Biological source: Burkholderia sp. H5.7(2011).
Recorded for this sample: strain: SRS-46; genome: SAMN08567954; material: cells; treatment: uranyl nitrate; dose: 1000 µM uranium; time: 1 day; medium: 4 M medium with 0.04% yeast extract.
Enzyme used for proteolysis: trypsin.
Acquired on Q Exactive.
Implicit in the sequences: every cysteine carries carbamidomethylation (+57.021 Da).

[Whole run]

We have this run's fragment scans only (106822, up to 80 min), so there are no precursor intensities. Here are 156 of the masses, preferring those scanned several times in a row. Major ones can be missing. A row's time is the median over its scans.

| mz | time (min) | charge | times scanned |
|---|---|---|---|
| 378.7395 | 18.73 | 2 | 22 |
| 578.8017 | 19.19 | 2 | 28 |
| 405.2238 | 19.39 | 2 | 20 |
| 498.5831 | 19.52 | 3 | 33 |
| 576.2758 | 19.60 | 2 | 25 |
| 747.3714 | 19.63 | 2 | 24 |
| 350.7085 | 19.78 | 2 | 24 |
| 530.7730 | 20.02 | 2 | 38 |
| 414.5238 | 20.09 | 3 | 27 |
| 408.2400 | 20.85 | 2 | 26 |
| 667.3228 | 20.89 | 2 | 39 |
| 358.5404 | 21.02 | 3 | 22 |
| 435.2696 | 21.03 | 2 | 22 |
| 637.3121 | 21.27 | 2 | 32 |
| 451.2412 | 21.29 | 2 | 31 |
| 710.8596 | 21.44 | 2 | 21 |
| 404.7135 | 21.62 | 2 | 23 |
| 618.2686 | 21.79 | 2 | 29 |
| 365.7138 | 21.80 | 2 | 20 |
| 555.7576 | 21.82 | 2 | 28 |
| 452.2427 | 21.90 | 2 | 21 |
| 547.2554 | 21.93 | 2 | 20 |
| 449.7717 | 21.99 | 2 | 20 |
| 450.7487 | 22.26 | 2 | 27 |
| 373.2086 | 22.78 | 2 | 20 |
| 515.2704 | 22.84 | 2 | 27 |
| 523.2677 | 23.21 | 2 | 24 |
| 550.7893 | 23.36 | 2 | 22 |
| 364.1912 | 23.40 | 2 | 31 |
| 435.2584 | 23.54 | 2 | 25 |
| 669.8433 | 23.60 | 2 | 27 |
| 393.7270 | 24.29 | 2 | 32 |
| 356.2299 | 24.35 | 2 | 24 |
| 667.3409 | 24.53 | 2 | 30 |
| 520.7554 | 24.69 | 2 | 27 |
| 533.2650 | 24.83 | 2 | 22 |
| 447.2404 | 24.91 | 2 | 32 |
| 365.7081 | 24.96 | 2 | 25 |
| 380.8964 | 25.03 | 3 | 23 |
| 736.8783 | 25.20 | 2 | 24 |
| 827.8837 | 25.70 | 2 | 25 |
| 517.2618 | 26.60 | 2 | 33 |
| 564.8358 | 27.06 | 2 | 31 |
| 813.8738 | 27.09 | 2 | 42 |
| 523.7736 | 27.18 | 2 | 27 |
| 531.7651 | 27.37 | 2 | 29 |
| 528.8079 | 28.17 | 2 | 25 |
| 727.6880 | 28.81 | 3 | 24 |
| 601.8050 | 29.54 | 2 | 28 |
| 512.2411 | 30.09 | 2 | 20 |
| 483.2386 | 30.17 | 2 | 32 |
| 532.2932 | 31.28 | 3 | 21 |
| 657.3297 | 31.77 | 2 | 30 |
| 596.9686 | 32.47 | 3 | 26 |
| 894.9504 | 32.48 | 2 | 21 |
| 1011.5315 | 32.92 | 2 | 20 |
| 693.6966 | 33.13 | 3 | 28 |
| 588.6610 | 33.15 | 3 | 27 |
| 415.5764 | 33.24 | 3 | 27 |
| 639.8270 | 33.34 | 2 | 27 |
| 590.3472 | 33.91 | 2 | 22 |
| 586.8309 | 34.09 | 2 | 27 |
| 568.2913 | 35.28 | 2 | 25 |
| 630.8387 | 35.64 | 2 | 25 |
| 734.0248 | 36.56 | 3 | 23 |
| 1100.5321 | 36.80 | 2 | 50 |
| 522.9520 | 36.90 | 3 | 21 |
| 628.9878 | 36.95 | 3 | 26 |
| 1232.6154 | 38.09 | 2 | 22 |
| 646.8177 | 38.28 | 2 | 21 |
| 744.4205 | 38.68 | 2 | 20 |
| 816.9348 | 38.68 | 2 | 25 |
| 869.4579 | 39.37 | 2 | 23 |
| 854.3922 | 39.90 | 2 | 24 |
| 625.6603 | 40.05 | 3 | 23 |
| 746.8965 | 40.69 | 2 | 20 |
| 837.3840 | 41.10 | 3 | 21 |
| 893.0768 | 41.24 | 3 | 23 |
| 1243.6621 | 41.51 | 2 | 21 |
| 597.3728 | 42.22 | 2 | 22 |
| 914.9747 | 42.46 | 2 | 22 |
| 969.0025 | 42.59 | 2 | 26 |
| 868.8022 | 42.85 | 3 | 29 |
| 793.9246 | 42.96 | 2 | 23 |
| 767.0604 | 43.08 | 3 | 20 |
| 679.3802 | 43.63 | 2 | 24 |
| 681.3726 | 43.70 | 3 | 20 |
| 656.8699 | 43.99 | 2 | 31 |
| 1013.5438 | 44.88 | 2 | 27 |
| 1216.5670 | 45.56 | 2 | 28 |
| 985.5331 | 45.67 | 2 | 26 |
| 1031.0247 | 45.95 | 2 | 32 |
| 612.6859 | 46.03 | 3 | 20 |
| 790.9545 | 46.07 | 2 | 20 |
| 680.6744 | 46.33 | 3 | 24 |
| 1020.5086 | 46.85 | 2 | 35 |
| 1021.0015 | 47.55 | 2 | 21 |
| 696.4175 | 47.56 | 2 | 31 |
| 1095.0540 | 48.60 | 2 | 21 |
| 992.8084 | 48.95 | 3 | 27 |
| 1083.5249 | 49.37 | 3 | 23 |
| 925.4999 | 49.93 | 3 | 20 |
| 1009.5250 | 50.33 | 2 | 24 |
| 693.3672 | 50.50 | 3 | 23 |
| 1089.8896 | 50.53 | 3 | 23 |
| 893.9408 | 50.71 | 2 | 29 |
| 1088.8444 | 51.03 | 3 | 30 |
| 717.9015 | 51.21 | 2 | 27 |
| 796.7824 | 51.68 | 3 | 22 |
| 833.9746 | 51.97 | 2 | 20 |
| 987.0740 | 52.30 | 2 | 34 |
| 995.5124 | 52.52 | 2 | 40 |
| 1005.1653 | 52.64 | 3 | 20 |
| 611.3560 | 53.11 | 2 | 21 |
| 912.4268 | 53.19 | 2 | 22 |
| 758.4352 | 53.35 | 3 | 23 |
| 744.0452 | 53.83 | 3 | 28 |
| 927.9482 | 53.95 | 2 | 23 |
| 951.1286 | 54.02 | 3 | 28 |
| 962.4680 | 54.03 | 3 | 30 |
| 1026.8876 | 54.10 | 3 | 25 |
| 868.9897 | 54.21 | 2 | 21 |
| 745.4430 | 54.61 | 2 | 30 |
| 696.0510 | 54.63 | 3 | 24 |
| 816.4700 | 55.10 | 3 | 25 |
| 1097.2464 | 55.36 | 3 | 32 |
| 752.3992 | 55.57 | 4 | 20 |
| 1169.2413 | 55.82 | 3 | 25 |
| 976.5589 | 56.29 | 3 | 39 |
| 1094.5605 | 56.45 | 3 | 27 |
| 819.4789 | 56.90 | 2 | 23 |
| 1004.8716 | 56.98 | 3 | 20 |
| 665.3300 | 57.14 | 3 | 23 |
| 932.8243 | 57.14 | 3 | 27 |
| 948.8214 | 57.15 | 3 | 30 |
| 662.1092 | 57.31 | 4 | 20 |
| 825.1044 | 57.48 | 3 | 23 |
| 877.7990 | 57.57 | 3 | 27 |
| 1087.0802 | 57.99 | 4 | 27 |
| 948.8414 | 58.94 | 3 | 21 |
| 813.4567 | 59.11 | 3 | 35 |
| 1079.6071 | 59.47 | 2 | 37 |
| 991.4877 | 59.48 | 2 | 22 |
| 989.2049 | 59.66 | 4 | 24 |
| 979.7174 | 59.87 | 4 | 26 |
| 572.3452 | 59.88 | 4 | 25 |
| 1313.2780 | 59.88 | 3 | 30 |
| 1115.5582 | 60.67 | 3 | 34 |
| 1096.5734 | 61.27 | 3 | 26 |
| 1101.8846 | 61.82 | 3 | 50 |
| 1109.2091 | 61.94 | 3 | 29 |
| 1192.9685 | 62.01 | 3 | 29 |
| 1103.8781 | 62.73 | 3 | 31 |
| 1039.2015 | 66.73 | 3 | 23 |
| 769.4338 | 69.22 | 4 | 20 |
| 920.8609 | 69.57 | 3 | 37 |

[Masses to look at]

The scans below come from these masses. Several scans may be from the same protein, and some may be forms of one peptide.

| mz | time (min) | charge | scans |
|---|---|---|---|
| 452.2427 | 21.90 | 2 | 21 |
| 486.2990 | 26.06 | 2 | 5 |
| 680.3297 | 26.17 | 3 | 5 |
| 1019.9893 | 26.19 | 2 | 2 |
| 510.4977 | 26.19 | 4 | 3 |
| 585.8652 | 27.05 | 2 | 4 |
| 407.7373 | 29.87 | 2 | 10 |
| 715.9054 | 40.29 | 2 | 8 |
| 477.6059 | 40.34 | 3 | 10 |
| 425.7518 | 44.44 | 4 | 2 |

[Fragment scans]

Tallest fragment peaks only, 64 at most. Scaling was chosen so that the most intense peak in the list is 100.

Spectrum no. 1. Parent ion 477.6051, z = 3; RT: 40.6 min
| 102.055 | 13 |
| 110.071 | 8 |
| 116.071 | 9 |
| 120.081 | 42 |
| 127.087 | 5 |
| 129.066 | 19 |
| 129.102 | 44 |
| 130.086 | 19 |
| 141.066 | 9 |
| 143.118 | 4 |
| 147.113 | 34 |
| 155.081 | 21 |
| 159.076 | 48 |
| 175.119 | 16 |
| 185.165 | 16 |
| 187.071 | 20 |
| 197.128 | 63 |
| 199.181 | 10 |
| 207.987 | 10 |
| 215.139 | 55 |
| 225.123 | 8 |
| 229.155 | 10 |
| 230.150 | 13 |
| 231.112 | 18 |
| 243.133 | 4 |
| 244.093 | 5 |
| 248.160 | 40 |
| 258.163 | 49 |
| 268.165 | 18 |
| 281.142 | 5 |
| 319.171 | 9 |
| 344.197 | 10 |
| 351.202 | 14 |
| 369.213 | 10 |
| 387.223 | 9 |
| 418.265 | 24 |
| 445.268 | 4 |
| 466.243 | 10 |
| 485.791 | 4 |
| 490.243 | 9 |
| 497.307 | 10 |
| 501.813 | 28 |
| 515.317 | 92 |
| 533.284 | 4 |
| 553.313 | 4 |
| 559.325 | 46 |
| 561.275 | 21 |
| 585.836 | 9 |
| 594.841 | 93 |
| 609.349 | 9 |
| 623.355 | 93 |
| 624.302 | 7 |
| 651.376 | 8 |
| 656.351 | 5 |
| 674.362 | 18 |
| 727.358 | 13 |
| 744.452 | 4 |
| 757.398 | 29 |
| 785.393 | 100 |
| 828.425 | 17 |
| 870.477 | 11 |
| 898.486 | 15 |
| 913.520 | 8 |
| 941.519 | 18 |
Sequence: EIAFRGEIPGLTK
Chance of being right: 0.99
Protein: Small ribosomal subunit protein uS14 (rpsN, A0A095FZ75, Burkholderia cepacia)
Ions assigned:
* 785.393 = b7-H2O+
* 594.841 = y11++
* 515.317 = y5+
* 215.139 = a2+
* 258.163 = y5++
* 159.076 = GE-CO internal
* 559.325 = y10++
* 129.102 = y1-H2O+
* 120.081 = F immonium
* 248.160 = y2+
* 147.113 = y1+
* 418.265 = y4+
* 155.081 = PG internal
* 187.071 = GE internal
* 130.086 = y1-NH3+
* 268.165 = IPG internal
* 674.362 = b6+
* 102.055 = a1+
* 230.150 = y2-H2O+
* 369.213 = PGLT internal
* 497.307 = y5-H2O+
* 116.071 = y2-NH3++
* 585.836 = y11-H2O++
* 490.243 = FRGE internal
* 225.123 = b2-H2O+
* 651.376 = y12++
* 127.087 = PG-CO internal
* 656.351 = b6-H2O+
* 485.791 = y9++
* 243.133 = b2+

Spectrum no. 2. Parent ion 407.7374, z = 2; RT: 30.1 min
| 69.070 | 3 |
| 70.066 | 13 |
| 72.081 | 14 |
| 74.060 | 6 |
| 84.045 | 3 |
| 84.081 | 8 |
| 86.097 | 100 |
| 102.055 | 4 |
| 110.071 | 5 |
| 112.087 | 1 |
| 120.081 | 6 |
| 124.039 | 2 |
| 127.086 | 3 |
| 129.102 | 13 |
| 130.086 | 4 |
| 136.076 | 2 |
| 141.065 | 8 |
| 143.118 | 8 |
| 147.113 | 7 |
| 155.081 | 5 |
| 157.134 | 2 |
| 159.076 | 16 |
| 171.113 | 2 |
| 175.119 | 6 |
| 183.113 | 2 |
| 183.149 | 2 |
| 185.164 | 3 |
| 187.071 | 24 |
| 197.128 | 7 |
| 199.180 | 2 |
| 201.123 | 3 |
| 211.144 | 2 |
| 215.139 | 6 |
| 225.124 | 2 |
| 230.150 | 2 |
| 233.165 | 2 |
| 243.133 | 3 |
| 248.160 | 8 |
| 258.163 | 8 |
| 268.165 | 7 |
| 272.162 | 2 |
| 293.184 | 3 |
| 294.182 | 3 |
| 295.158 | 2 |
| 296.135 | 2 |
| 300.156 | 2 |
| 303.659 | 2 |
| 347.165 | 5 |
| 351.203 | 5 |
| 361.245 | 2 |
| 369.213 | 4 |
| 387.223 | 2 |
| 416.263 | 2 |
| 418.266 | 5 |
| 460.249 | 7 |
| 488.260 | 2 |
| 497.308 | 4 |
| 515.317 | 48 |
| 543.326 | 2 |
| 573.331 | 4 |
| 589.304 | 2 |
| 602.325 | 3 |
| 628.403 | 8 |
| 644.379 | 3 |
Relative to scan 1, the neutral mass is about 616.33 Da lighter. Recurring here: scan 1's y1+, y2+, y4+, y5+ and y5++.
Sequence: GEIPGLTK
Chance of being right: 0.95
Protein: Small ribosomal subunit protein uS14 (rpsN, A0A095FZ75, Burkholderia cepacia)
Ions assigned:
* 86.097 = L/I immonium
* 515.317 = y5+
* 187.071 = b2+
* 159.076 = a2+
* 70.066 = P immonium
* 129.102 = y1-H2O+
* 248.160 = y2+
* 628.403 = y6+
* 84.081 = K-NH3 immonium
* 258.163 = y5++
* 143.118 = GL-CO internal
* 197.128 = LT-H2O internal
* 147.113 = y1+
* 268.165 = IPG internal
* 74.060 = T immonium
* 215.139 = LT internal
* 155.081 = PG internal
* 418.266 = y4+
* 497.308 = y5-H2O+
* 369.213 = PGLT internal
* 102.055 = E immonium
* 130.086 = y1-NH3+
* 84.045 = E-H2O immonium
* 201.123 = y4-NH3++
* 127.086 = PG-CO internal
* 243.133 = EI internal
* 183.149 = IP-CO internal
* 230.150 = y2-H2O+
* 171.113 = GL internal
* 361.245 = y3+
* 300.156 = b3+
* 211.144 = IP internal
* 225.124 = EI-H2O internal
* 272.162 = a3+

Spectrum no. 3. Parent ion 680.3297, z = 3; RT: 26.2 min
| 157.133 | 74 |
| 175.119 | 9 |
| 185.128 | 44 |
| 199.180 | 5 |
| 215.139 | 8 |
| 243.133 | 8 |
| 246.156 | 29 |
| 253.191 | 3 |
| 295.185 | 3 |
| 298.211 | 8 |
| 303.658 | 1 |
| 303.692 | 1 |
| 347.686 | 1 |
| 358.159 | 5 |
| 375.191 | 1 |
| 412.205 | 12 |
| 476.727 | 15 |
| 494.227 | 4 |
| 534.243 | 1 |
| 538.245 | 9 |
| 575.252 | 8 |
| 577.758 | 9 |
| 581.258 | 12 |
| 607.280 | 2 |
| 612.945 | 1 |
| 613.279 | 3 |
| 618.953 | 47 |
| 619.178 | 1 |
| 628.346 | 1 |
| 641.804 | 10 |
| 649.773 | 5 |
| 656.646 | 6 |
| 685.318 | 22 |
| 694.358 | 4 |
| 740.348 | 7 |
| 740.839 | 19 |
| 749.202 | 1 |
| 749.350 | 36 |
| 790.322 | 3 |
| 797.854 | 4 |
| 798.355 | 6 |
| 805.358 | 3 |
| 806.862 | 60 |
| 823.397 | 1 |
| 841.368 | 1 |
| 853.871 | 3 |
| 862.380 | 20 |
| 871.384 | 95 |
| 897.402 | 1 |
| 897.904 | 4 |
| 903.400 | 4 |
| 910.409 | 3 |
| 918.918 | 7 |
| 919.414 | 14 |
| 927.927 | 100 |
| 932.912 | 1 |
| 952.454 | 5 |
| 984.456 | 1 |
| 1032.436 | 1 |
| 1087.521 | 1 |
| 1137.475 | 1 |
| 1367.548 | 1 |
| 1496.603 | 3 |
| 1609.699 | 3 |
Sequence: AIVEDQSKSEEERYEAR
Chance of being right: 0.90
Protein: Small ribosomal subunit protein uS14 (rpsN, A0A095FZ75, Burkholderia cepacia)
Ions assigned:
* 927.927 = y15++
* 157.133 = a2+
* 618.953 = y15+++
* 185.128 = b2+
* 246.156 = y2+
* 476.727 = y7++
* 919.414 = y15-NH3++
* 412.205 = y6++
* 175.119 = y1+
* 918.918 = y15-H2O++
* 656.646 = y16+++
* 952.454 = y7+
* 694.358 = y5+
* 1609.699 = y13-NH3+
* 805.358 = y13-NH3++
* 897.402 = b15++
* 823.397 = y6+
* 984.456 = y16++
* 1087.521 = b10+
* 347.686 = y5++

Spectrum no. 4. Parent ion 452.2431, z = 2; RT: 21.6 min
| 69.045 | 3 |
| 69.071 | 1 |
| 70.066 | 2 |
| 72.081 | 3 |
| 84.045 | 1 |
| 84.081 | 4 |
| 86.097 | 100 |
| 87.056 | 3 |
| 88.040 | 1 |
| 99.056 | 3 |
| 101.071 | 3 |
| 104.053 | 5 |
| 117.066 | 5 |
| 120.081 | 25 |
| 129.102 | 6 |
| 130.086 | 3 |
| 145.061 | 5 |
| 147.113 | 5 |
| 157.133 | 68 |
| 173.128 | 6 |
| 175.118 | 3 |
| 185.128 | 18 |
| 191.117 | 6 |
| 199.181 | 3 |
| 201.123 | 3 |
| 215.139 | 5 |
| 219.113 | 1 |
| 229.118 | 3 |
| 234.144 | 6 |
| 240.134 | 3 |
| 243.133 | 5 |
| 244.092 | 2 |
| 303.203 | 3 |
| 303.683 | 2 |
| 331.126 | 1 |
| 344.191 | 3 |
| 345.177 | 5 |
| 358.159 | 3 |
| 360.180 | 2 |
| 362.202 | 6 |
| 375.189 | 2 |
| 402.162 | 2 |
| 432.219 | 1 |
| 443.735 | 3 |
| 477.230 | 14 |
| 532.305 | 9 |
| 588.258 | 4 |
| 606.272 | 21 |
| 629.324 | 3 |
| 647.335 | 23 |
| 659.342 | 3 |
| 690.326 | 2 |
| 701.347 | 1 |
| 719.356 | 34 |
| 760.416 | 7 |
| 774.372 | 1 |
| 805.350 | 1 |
Sequence: AIIEDQSK
Chance of being right: 0.99
Protein: a variant or close relative of Small ribosomal subunit protein uS14 (rpsN, A0A095FZ75, Burkholderia cepacia)
Ions assigned:
* 86.097 = L/I immonium
* 157.133 = a2+
* 719.356 = y6+
* 606.272 = y5+
* 185.128 = b2+
* 477.230 = y4+
* 129.102 = y1-H2O+
* 362.202 = y3+
* 234.144 = y2+
* 243.133 = IE internal
* 147.113 = y1+
* 345.177 = y3-NH3+
* 215.139 = IE-CO internal
* 588.258 = y5-H2O+
* 84.081 = K-NH3 immonium
* 130.086 = y1-NH3+
* 101.071 = Q immonium
* 358.159 = IED internal
* 344.191 = y3-H2O+
* 244.092 = DQ internal
* 360.180 = y6++
* 88.040 = D immonium
* 331.126 = DQS internal
* 701.347 = y6-H2O+
* 84.045 = E-H2O immonium
Probable co-eluting peptide: GSLDTQGVK (2+, m/z 452.74): b2+ 145.061, y3+ 303.203, y5+ 532.305, y6+ 647.335, y7+ 760.416

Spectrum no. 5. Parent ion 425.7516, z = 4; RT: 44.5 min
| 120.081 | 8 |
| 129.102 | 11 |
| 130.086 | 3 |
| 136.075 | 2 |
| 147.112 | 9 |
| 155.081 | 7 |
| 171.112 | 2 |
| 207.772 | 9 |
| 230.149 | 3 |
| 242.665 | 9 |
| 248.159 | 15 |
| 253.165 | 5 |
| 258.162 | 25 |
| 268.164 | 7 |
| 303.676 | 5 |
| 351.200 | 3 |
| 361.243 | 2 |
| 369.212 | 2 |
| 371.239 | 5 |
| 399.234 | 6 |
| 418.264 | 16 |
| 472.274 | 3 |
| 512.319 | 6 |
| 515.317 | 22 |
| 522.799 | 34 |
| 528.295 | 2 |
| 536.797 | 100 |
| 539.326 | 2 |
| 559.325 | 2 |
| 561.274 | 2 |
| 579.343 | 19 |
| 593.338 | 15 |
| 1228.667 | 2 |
Against scan 1, this peptide measures about 269.18 Da heavier. The peaks in common include that scan's y1+, y2+, y4+, y5+, y5++ and y10++. Moved by the same mass: that scan's b2+ to 512.319 (b4+ here).
Sequence: IREIAFRGEIPGLTK
Chance of being right: 0.99
Protein: Small ribosomal subunit protein uS14 (rpsN, A0A095FZ75, Burkholderia cepacia)
Ions assigned:
* 536.797 = b9++
* 258.162 = y5++
* 515.317 = y5+
* 418.264 = y4+
* 593.338 = b10++
* 248.159 = y2+
* 129.102 = y1-H2O+
* 147.112 = y1+
* 120.081 = F immonium
* 155.081 = PG internal
* 268.164 = IPG internal
* 399.234 = b3+
* 512.319 = b4+
* 253.165 = b2-NH3+
* 371.239 = a3+
* 230.149 = y2-H2O+
* 130.086 = y1-NH3+
* 472.274 = b8++
* 361.243 = y3+
* 369.212 = PGLT internal
* 171.112 = GL internal
* 559.325 = y10++

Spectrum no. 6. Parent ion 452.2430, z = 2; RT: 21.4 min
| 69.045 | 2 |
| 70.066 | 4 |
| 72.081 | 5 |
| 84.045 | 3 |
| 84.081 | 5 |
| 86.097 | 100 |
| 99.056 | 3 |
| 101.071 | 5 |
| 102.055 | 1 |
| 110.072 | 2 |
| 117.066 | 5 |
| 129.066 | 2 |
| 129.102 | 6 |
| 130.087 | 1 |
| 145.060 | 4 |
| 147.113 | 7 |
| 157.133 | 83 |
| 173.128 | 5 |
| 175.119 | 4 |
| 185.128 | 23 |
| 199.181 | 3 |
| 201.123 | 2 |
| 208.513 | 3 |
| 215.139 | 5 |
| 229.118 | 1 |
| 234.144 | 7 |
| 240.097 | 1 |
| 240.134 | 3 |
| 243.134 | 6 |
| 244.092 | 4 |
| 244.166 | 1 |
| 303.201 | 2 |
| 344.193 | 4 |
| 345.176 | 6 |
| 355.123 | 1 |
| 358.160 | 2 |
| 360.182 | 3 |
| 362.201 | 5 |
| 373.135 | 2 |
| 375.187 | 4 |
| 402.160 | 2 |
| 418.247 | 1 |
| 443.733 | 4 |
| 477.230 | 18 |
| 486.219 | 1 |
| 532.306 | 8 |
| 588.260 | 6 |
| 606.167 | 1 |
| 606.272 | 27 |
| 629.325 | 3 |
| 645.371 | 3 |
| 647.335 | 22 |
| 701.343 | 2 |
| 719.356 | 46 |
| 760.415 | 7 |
Same precursor as scan 4 and at about the same time. The peaks in common include scan 4's b2+, y1+, y2+, y3+, y4+, y5+, y6+ and y6++.
Sequence: AIIEDQSK
Chance of being right: 0.99
Protein: a variant or close relative of Small ribosomal subunit protein uS14 (rpsN, A0A095FZ75, Burkholderia cepacia)
Ions assigned:
* 86.097 = L/I immonium
* 157.133 = a2+
* 719.356 = y6+
* 606.272 = y5+
* 185.128 = b2+
* 477.230 = y4+
* 234.144 = y2+
* 147.113 = y1+
* 345.176 = y3-NH3+
* 243.134 = IE internal
* 588.260 = y5-H2O+
* 129.102 = y1-H2O+
* 84.081 = K-NH3 immonium
* 362.201 = y3+
* 215.139 = IE-CO internal
* 101.071 = Q immonium
* 344.193 = y3-H2O+
* 443.733 = parent-NH3++
* 244.092 = DQ internal
* 84.045 = E-H2O immonium
* 360.182 = y6++
* 373.135 = EDQ internal
* 701.343 = y6-H2O+
* 358.160 = IED internal
* 130.087 = y1-NH3+
* 355.123 = EDQ-H2O internal
* 102.055 = E immonium
* 486.219 = IEDQ internal
Probable co-eluting peptide: GSLDTQGVK (2+, m/z 452.74): b2+ 145.060, y3+ 303.201, y5+ 532.306, y6+ 647.335, y7+ 760.415

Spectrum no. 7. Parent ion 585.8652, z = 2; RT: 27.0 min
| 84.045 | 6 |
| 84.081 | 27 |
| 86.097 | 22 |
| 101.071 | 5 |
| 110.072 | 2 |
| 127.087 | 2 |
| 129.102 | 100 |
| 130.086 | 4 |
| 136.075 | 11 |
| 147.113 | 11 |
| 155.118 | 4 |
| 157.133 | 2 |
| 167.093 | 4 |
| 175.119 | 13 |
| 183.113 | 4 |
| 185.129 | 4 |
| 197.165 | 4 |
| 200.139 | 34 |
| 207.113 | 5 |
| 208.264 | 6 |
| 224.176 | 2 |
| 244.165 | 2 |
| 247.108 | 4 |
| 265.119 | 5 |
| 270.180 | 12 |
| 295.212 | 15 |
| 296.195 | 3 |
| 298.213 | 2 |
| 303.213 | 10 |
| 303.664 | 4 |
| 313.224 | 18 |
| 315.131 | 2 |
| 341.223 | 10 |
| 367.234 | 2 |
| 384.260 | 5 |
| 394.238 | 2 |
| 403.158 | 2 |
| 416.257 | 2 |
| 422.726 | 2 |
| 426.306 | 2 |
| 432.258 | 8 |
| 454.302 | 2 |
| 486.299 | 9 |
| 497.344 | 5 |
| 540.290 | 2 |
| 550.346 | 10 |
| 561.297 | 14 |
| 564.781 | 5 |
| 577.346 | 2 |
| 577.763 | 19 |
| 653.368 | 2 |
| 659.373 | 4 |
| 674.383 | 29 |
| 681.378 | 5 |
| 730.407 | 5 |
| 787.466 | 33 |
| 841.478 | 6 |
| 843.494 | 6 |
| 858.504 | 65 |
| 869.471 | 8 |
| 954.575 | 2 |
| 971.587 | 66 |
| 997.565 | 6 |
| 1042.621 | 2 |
Sequence: AKLALIEREK
Chance of being right: 0.99
Protein: Small ribosomal subunit protein uS14 (rpsN, A0A095FZ75, Burkholderia cepacia)
Ions assigned:
* 129.102 = y1-H2O+
* 971.587 = y8+
* 858.504 = y7+
* 200.139 = b2+
* 787.466 = y6+
* 674.383 = y5+
* 84.081 = K-NH3 immonium
* 86.097 = L/I immonium
* 313.224 = b3+
* 295.212 = b3-H2O+
* 561.297 = y4+
* 147.113 = y1+
* 550.346 = y9++
* 486.299 = y8++
* 432.258 = y3+
* 84.045 = E-H2O immonium
* 841.478 = y7-NH3+
* 384.260 = b4+
* 497.344 = b5+
* 130.086 = y1-NH3+
* 185.129 = LA internal
* 183.113 = b2-NH3+
* 296.195 = b3-NH3+
* 298.213 = LAL internal
* 426.306 = KLAL internal
* 394.238 = y6++
* 157.133 = LA-CO internal
* 577.346 = parent-NH3++
* 367.234 = b4-NH3+

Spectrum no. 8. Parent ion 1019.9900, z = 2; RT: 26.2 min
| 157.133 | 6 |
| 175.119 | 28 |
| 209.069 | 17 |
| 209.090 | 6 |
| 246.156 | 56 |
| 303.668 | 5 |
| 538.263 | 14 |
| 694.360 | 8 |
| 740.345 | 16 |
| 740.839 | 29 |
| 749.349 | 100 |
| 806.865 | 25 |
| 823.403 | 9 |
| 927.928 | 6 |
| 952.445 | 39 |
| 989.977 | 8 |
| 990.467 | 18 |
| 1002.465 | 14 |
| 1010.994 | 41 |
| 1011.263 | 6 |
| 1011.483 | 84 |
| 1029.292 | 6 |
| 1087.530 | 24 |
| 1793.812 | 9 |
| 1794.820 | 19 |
Same neutral mass as scan 3, at another charge and at about the same time. Recurring here: that scan's b10+, y1+, y2+, y5+, y6+, y7+ and y15++.
Sequence: AIVEDQSKSEEERYEAR
Chance of being right: 0.90
Protein: Small ribosomal subunit protein uS14 (rpsN, A0A095FZ75, Burkholderia cepacia)
Ions assigned:
* 1011.483 = parent-NH3++
* 246.156 = y2+
* 1010.994 = parent-H2O++
* 952.445 = y7+
* 175.119 = y1+
* 1087.530 = b10+
* 538.263 = y4+
* 823.403 = y6+
* 1793.812 = b15+
* 694.360 = y5+
* 157.133 = a2+
* 927.928 = y15++

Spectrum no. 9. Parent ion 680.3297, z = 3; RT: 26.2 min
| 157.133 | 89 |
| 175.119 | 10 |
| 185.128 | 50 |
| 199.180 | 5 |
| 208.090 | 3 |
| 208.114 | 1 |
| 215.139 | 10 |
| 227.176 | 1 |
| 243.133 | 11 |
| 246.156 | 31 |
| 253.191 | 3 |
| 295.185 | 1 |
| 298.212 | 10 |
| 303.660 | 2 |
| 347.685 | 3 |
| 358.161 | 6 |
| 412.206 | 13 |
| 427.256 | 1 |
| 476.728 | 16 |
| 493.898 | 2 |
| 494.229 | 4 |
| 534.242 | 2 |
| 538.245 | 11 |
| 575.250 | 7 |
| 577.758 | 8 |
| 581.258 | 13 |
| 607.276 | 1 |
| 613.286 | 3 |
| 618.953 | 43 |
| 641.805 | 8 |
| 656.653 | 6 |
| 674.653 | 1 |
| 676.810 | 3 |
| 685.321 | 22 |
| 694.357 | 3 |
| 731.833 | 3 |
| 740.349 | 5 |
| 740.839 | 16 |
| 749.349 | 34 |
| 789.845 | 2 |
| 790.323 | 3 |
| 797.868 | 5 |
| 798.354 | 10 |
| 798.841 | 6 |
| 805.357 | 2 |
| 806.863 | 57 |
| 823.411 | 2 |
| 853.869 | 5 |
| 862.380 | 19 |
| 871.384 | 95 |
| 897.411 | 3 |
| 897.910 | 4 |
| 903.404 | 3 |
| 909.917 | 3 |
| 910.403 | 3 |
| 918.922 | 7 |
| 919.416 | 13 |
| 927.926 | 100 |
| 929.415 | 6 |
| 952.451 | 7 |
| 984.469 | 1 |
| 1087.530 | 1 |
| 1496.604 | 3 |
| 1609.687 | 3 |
The same precursor as scan 3 and at about the same time. Shared peaks include scan 3's y6+, y6++, y7+, y7++, y15++, y15+++, y16++ and y16+++.
Sequence: AIVEDQSKSEEERYEAR
Chance of being right: 0.90
Protein: Small ribosomal subunit protein uS14 (rpsN, A0A095FZ75, Burkholderia cepacia)
Ions assigned:
* 927.926 = y15++
* 157.133 = a2+
* 185.128 = b2+
* 618.953 = y15+++
* 246.156 = y2+
* 476.728 = y7++
* 919.416 = y15-NH3++
* 412.206 = y6++
* 175.119 = y1+
* 952.451 = y7+
* 918.922 = y15-H2O++
* 656.653 = y16+++
* 897.910 = b15++ isotope
* 694.357 = y5+
* 347.685 = y5++
* 897.411 = b15++
* 823.411 = y6+
* 805.357 = y13-NH3++
* 1087.530 = b10+
* 674.653 = parent-NH3+++
* 984.469 = y16++

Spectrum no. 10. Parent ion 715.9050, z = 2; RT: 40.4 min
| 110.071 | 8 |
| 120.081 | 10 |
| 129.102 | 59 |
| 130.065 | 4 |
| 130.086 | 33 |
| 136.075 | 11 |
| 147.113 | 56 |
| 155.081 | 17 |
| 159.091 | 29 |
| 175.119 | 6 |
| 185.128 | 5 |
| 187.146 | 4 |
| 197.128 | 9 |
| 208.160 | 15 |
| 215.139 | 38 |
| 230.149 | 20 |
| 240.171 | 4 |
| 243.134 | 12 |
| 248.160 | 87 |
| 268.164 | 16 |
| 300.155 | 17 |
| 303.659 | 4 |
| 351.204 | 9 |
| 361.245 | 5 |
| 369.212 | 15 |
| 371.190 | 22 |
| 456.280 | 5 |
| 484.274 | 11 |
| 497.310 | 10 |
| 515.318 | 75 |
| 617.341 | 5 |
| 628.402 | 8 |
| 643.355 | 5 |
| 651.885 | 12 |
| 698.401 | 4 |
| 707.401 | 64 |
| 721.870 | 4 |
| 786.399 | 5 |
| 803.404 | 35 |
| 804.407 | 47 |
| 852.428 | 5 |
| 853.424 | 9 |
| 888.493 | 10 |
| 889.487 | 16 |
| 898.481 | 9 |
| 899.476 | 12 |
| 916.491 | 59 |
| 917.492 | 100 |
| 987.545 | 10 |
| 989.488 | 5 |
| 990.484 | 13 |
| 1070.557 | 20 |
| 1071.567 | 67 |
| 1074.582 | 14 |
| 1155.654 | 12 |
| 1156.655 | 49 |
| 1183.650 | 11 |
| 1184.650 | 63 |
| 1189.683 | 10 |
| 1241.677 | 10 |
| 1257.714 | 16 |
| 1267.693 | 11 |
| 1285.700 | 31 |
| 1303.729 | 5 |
The same neutral mass as scan 1, at another charge and at about the same time. Shared peaks include scan 1's b2+, y1+, y2+ and y5+.
Sequence: EIAFRGEIPGLTK
Chance of being right: 0.99
Protein: Small ribosomal subunit protein uS14 (rpsN, A0A095FZ75, Burkholderia cepacia)
Ions assigned:
* 248.160 = y2+
* 515.318 = y5+
* 916.491 = b8+
* 129.102 = y1-H2O+
* 147.113 = y1+
* 215.139 = a2+
* 803.404 = b7+
* 130.086 = y1-NH3+
* 1070.557 = b10+
* 230.149 = y2-H2O+
* 300.155 = GEI internal
* 155.081 = PG internal
* 268.164 = IPG internal
* 369.212 = PGLT internal
* 1155.654 = a11+
* 243.134 = b2+
* 1183.650 = b11+
* 888.493 = a8+
* 497.310 = y5-H2O+
* 120.081 = F immonium
* 898.481 = b8-H2O+
* 628.402 = y6+
* 361.245 = y3+
* 617.341 = b5+
* 185.128 = IA internal

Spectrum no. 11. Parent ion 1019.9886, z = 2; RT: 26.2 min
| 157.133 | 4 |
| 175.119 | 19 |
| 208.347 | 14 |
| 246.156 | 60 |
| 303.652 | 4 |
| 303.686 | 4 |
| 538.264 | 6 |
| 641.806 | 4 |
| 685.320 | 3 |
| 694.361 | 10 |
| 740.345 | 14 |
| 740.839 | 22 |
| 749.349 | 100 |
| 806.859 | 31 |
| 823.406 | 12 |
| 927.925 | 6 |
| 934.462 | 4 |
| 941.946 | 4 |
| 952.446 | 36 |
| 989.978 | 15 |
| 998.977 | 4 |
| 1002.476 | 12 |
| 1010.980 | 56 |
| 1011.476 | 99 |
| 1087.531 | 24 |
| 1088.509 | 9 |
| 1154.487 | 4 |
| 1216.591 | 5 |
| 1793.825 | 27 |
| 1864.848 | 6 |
Same precursor as scan 8 and at about the same time. The peaks in common include that scan's b15+, y1+, y2+, y4+, y5+, y6+, y7+ and y15++.
Sequence: AIVEDQSKSEEERYEAR
Chance of being right: 0.90
Protein: Small ribosomal subunit protein uS14 (rpsN, A0A095FZ75, Burkholderia cepacia)
Ions assigned:
* 1011.476 = parent-NH3++
* 246.156 = y2+
* 1010.980 = parent-H2O++
* 952.446 = y7+
* 1793.825 = b15+
* 1087.531 = b10+
* 175.119 = y1+
* 823.406 = y6+
* 694.361 = y5+
* 538.264 = y4+
* 1864.848 = b16+
* 927.925 = y15++
* 1216.591 = b11+
* 157.133 = a2+

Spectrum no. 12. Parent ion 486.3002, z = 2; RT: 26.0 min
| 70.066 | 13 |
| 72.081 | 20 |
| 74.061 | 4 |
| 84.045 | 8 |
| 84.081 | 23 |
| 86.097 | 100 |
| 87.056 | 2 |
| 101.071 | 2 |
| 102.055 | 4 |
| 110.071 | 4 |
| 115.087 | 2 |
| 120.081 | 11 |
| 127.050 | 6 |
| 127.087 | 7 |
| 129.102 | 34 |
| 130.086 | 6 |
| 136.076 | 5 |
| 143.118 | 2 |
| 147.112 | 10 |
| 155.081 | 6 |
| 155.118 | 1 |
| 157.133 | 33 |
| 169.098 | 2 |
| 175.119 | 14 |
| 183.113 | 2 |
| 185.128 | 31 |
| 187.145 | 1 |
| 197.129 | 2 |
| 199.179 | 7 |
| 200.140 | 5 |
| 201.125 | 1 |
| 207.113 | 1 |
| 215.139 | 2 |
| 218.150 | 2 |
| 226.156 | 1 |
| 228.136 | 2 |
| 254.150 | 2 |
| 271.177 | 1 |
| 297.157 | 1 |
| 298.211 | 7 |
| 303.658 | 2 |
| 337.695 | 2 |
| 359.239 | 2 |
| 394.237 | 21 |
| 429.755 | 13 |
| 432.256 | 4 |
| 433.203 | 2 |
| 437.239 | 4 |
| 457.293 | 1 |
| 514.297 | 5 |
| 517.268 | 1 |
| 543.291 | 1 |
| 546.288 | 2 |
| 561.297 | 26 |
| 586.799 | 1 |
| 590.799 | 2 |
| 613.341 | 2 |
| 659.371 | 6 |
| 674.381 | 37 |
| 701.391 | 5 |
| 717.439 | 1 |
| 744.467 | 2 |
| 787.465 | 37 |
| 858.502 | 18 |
Compared with scan 7, this peptide measures about 199.13 Da lighter. Shared peaks include scan 7's y1+, y3+, y4+, y5+, y6+, y6++ and y7+. Shifted by that mass: scan 7's b4+ to 185.128 (b2+ here), b5+ to 298.211 (b3+ here).
Sequence: LALIEREK
Chance of being right: 0.99
Protein: Small ribosomal subunit protein uS14 (rpsN, A0A095FZ75, Burkholderia cepacia)
Ions assigned:
* 86.097 = L/I immonium
* 674.381 = y5+
* 787.465 = y6+
* 129.102 = y1-H2O+
* 157.133 = a2+
* 185.128 = b2+
* 561.297 = y4+
* 84.081 = K-NH3 immonium
* 394.237 = y6++
* 858.502 = y7+
* 429.755 = y7++
* 147.112 = y1+
* 84.045 = E-H2O immonium
* 298.211 = b3+
* 130.086 = y1-NH3+
* 432.256 = y3+
* 102.055 = E immonium
* 337.695 = y5++
* 543.291 = y4-H2O+

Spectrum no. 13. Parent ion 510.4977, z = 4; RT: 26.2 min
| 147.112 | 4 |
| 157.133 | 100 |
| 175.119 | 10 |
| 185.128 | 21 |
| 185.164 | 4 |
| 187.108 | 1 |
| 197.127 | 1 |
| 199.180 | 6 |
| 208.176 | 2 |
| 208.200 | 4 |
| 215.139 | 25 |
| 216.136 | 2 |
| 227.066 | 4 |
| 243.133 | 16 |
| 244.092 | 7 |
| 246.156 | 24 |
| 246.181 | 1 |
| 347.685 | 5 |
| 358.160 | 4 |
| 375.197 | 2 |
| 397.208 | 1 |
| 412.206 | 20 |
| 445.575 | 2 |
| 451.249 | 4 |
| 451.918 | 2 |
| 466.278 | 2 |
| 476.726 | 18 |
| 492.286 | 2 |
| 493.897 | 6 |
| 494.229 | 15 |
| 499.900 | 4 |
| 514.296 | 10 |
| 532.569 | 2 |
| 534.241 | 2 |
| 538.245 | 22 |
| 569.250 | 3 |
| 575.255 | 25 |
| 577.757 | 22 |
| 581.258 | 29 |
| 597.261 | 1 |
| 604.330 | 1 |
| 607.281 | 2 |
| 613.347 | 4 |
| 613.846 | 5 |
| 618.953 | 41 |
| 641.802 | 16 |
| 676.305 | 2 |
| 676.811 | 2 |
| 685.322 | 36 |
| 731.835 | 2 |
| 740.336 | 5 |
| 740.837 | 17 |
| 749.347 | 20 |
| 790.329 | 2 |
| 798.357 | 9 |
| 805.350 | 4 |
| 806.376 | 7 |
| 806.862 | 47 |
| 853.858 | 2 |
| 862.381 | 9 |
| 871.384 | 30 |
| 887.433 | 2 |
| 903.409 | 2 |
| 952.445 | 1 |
Same neutral mass as scan 11, in a different charge state and at about the same time. The peaks in common include scan 11's y1+, y2+ and y7+.
Sequence: AIVEDQSKSEEERYEAR
Chance of being right: 0.90
Protein: Small ribosomal subunit protein uS14 (rpsN, A0A095FZ75, Burkholderia cepacia)
Ions assigned:
* 157.133 = a2+
* 618.953 = y15+++
* 246.156 = y2+
* 185.128 = b2+
* 412.206 = y6++
* 476.726 = y7++
* 175.119 = y1+
* 806.376 = y6-NH3+
* 347.685 = y5++
* 805.350 = y13-NH3++
* 375.197 = y3+
* 952.445 = y7+

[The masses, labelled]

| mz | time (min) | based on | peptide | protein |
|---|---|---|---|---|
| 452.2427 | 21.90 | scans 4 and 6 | AIIEDQSK | a variant or close relative of rpsN |
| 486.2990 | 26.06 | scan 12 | LALIEREK | rpsN |
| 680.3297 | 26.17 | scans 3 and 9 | AIVEDQSKSEEERYEAR | rpsN |
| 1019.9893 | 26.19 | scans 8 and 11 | AIVEDQSKSEEERYEAR | rpsN |
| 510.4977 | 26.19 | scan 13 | AIVEDQSKSEEERYEAR | rpsN |
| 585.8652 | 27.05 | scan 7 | AKLALIEREK | rpsN |
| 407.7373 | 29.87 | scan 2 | GEIPGLTK | rpsN |
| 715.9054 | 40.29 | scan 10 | EIAFRGEIPGLTK | rpsN |
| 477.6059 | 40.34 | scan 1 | EIAFRGEIPGLTK | rpsN |
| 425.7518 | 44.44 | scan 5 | IREIAFRGEIPGLTK | rpsN |

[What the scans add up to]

- Scans 1, 2, 3, 4, 5, 6, 7, 8, 9, 10, 11, 12 and 13: 7 peptides of Small ribosomal subunit protein uS14 (rpsN, A0A095FZ75, Burkholderia cepacia) or of its close relatives.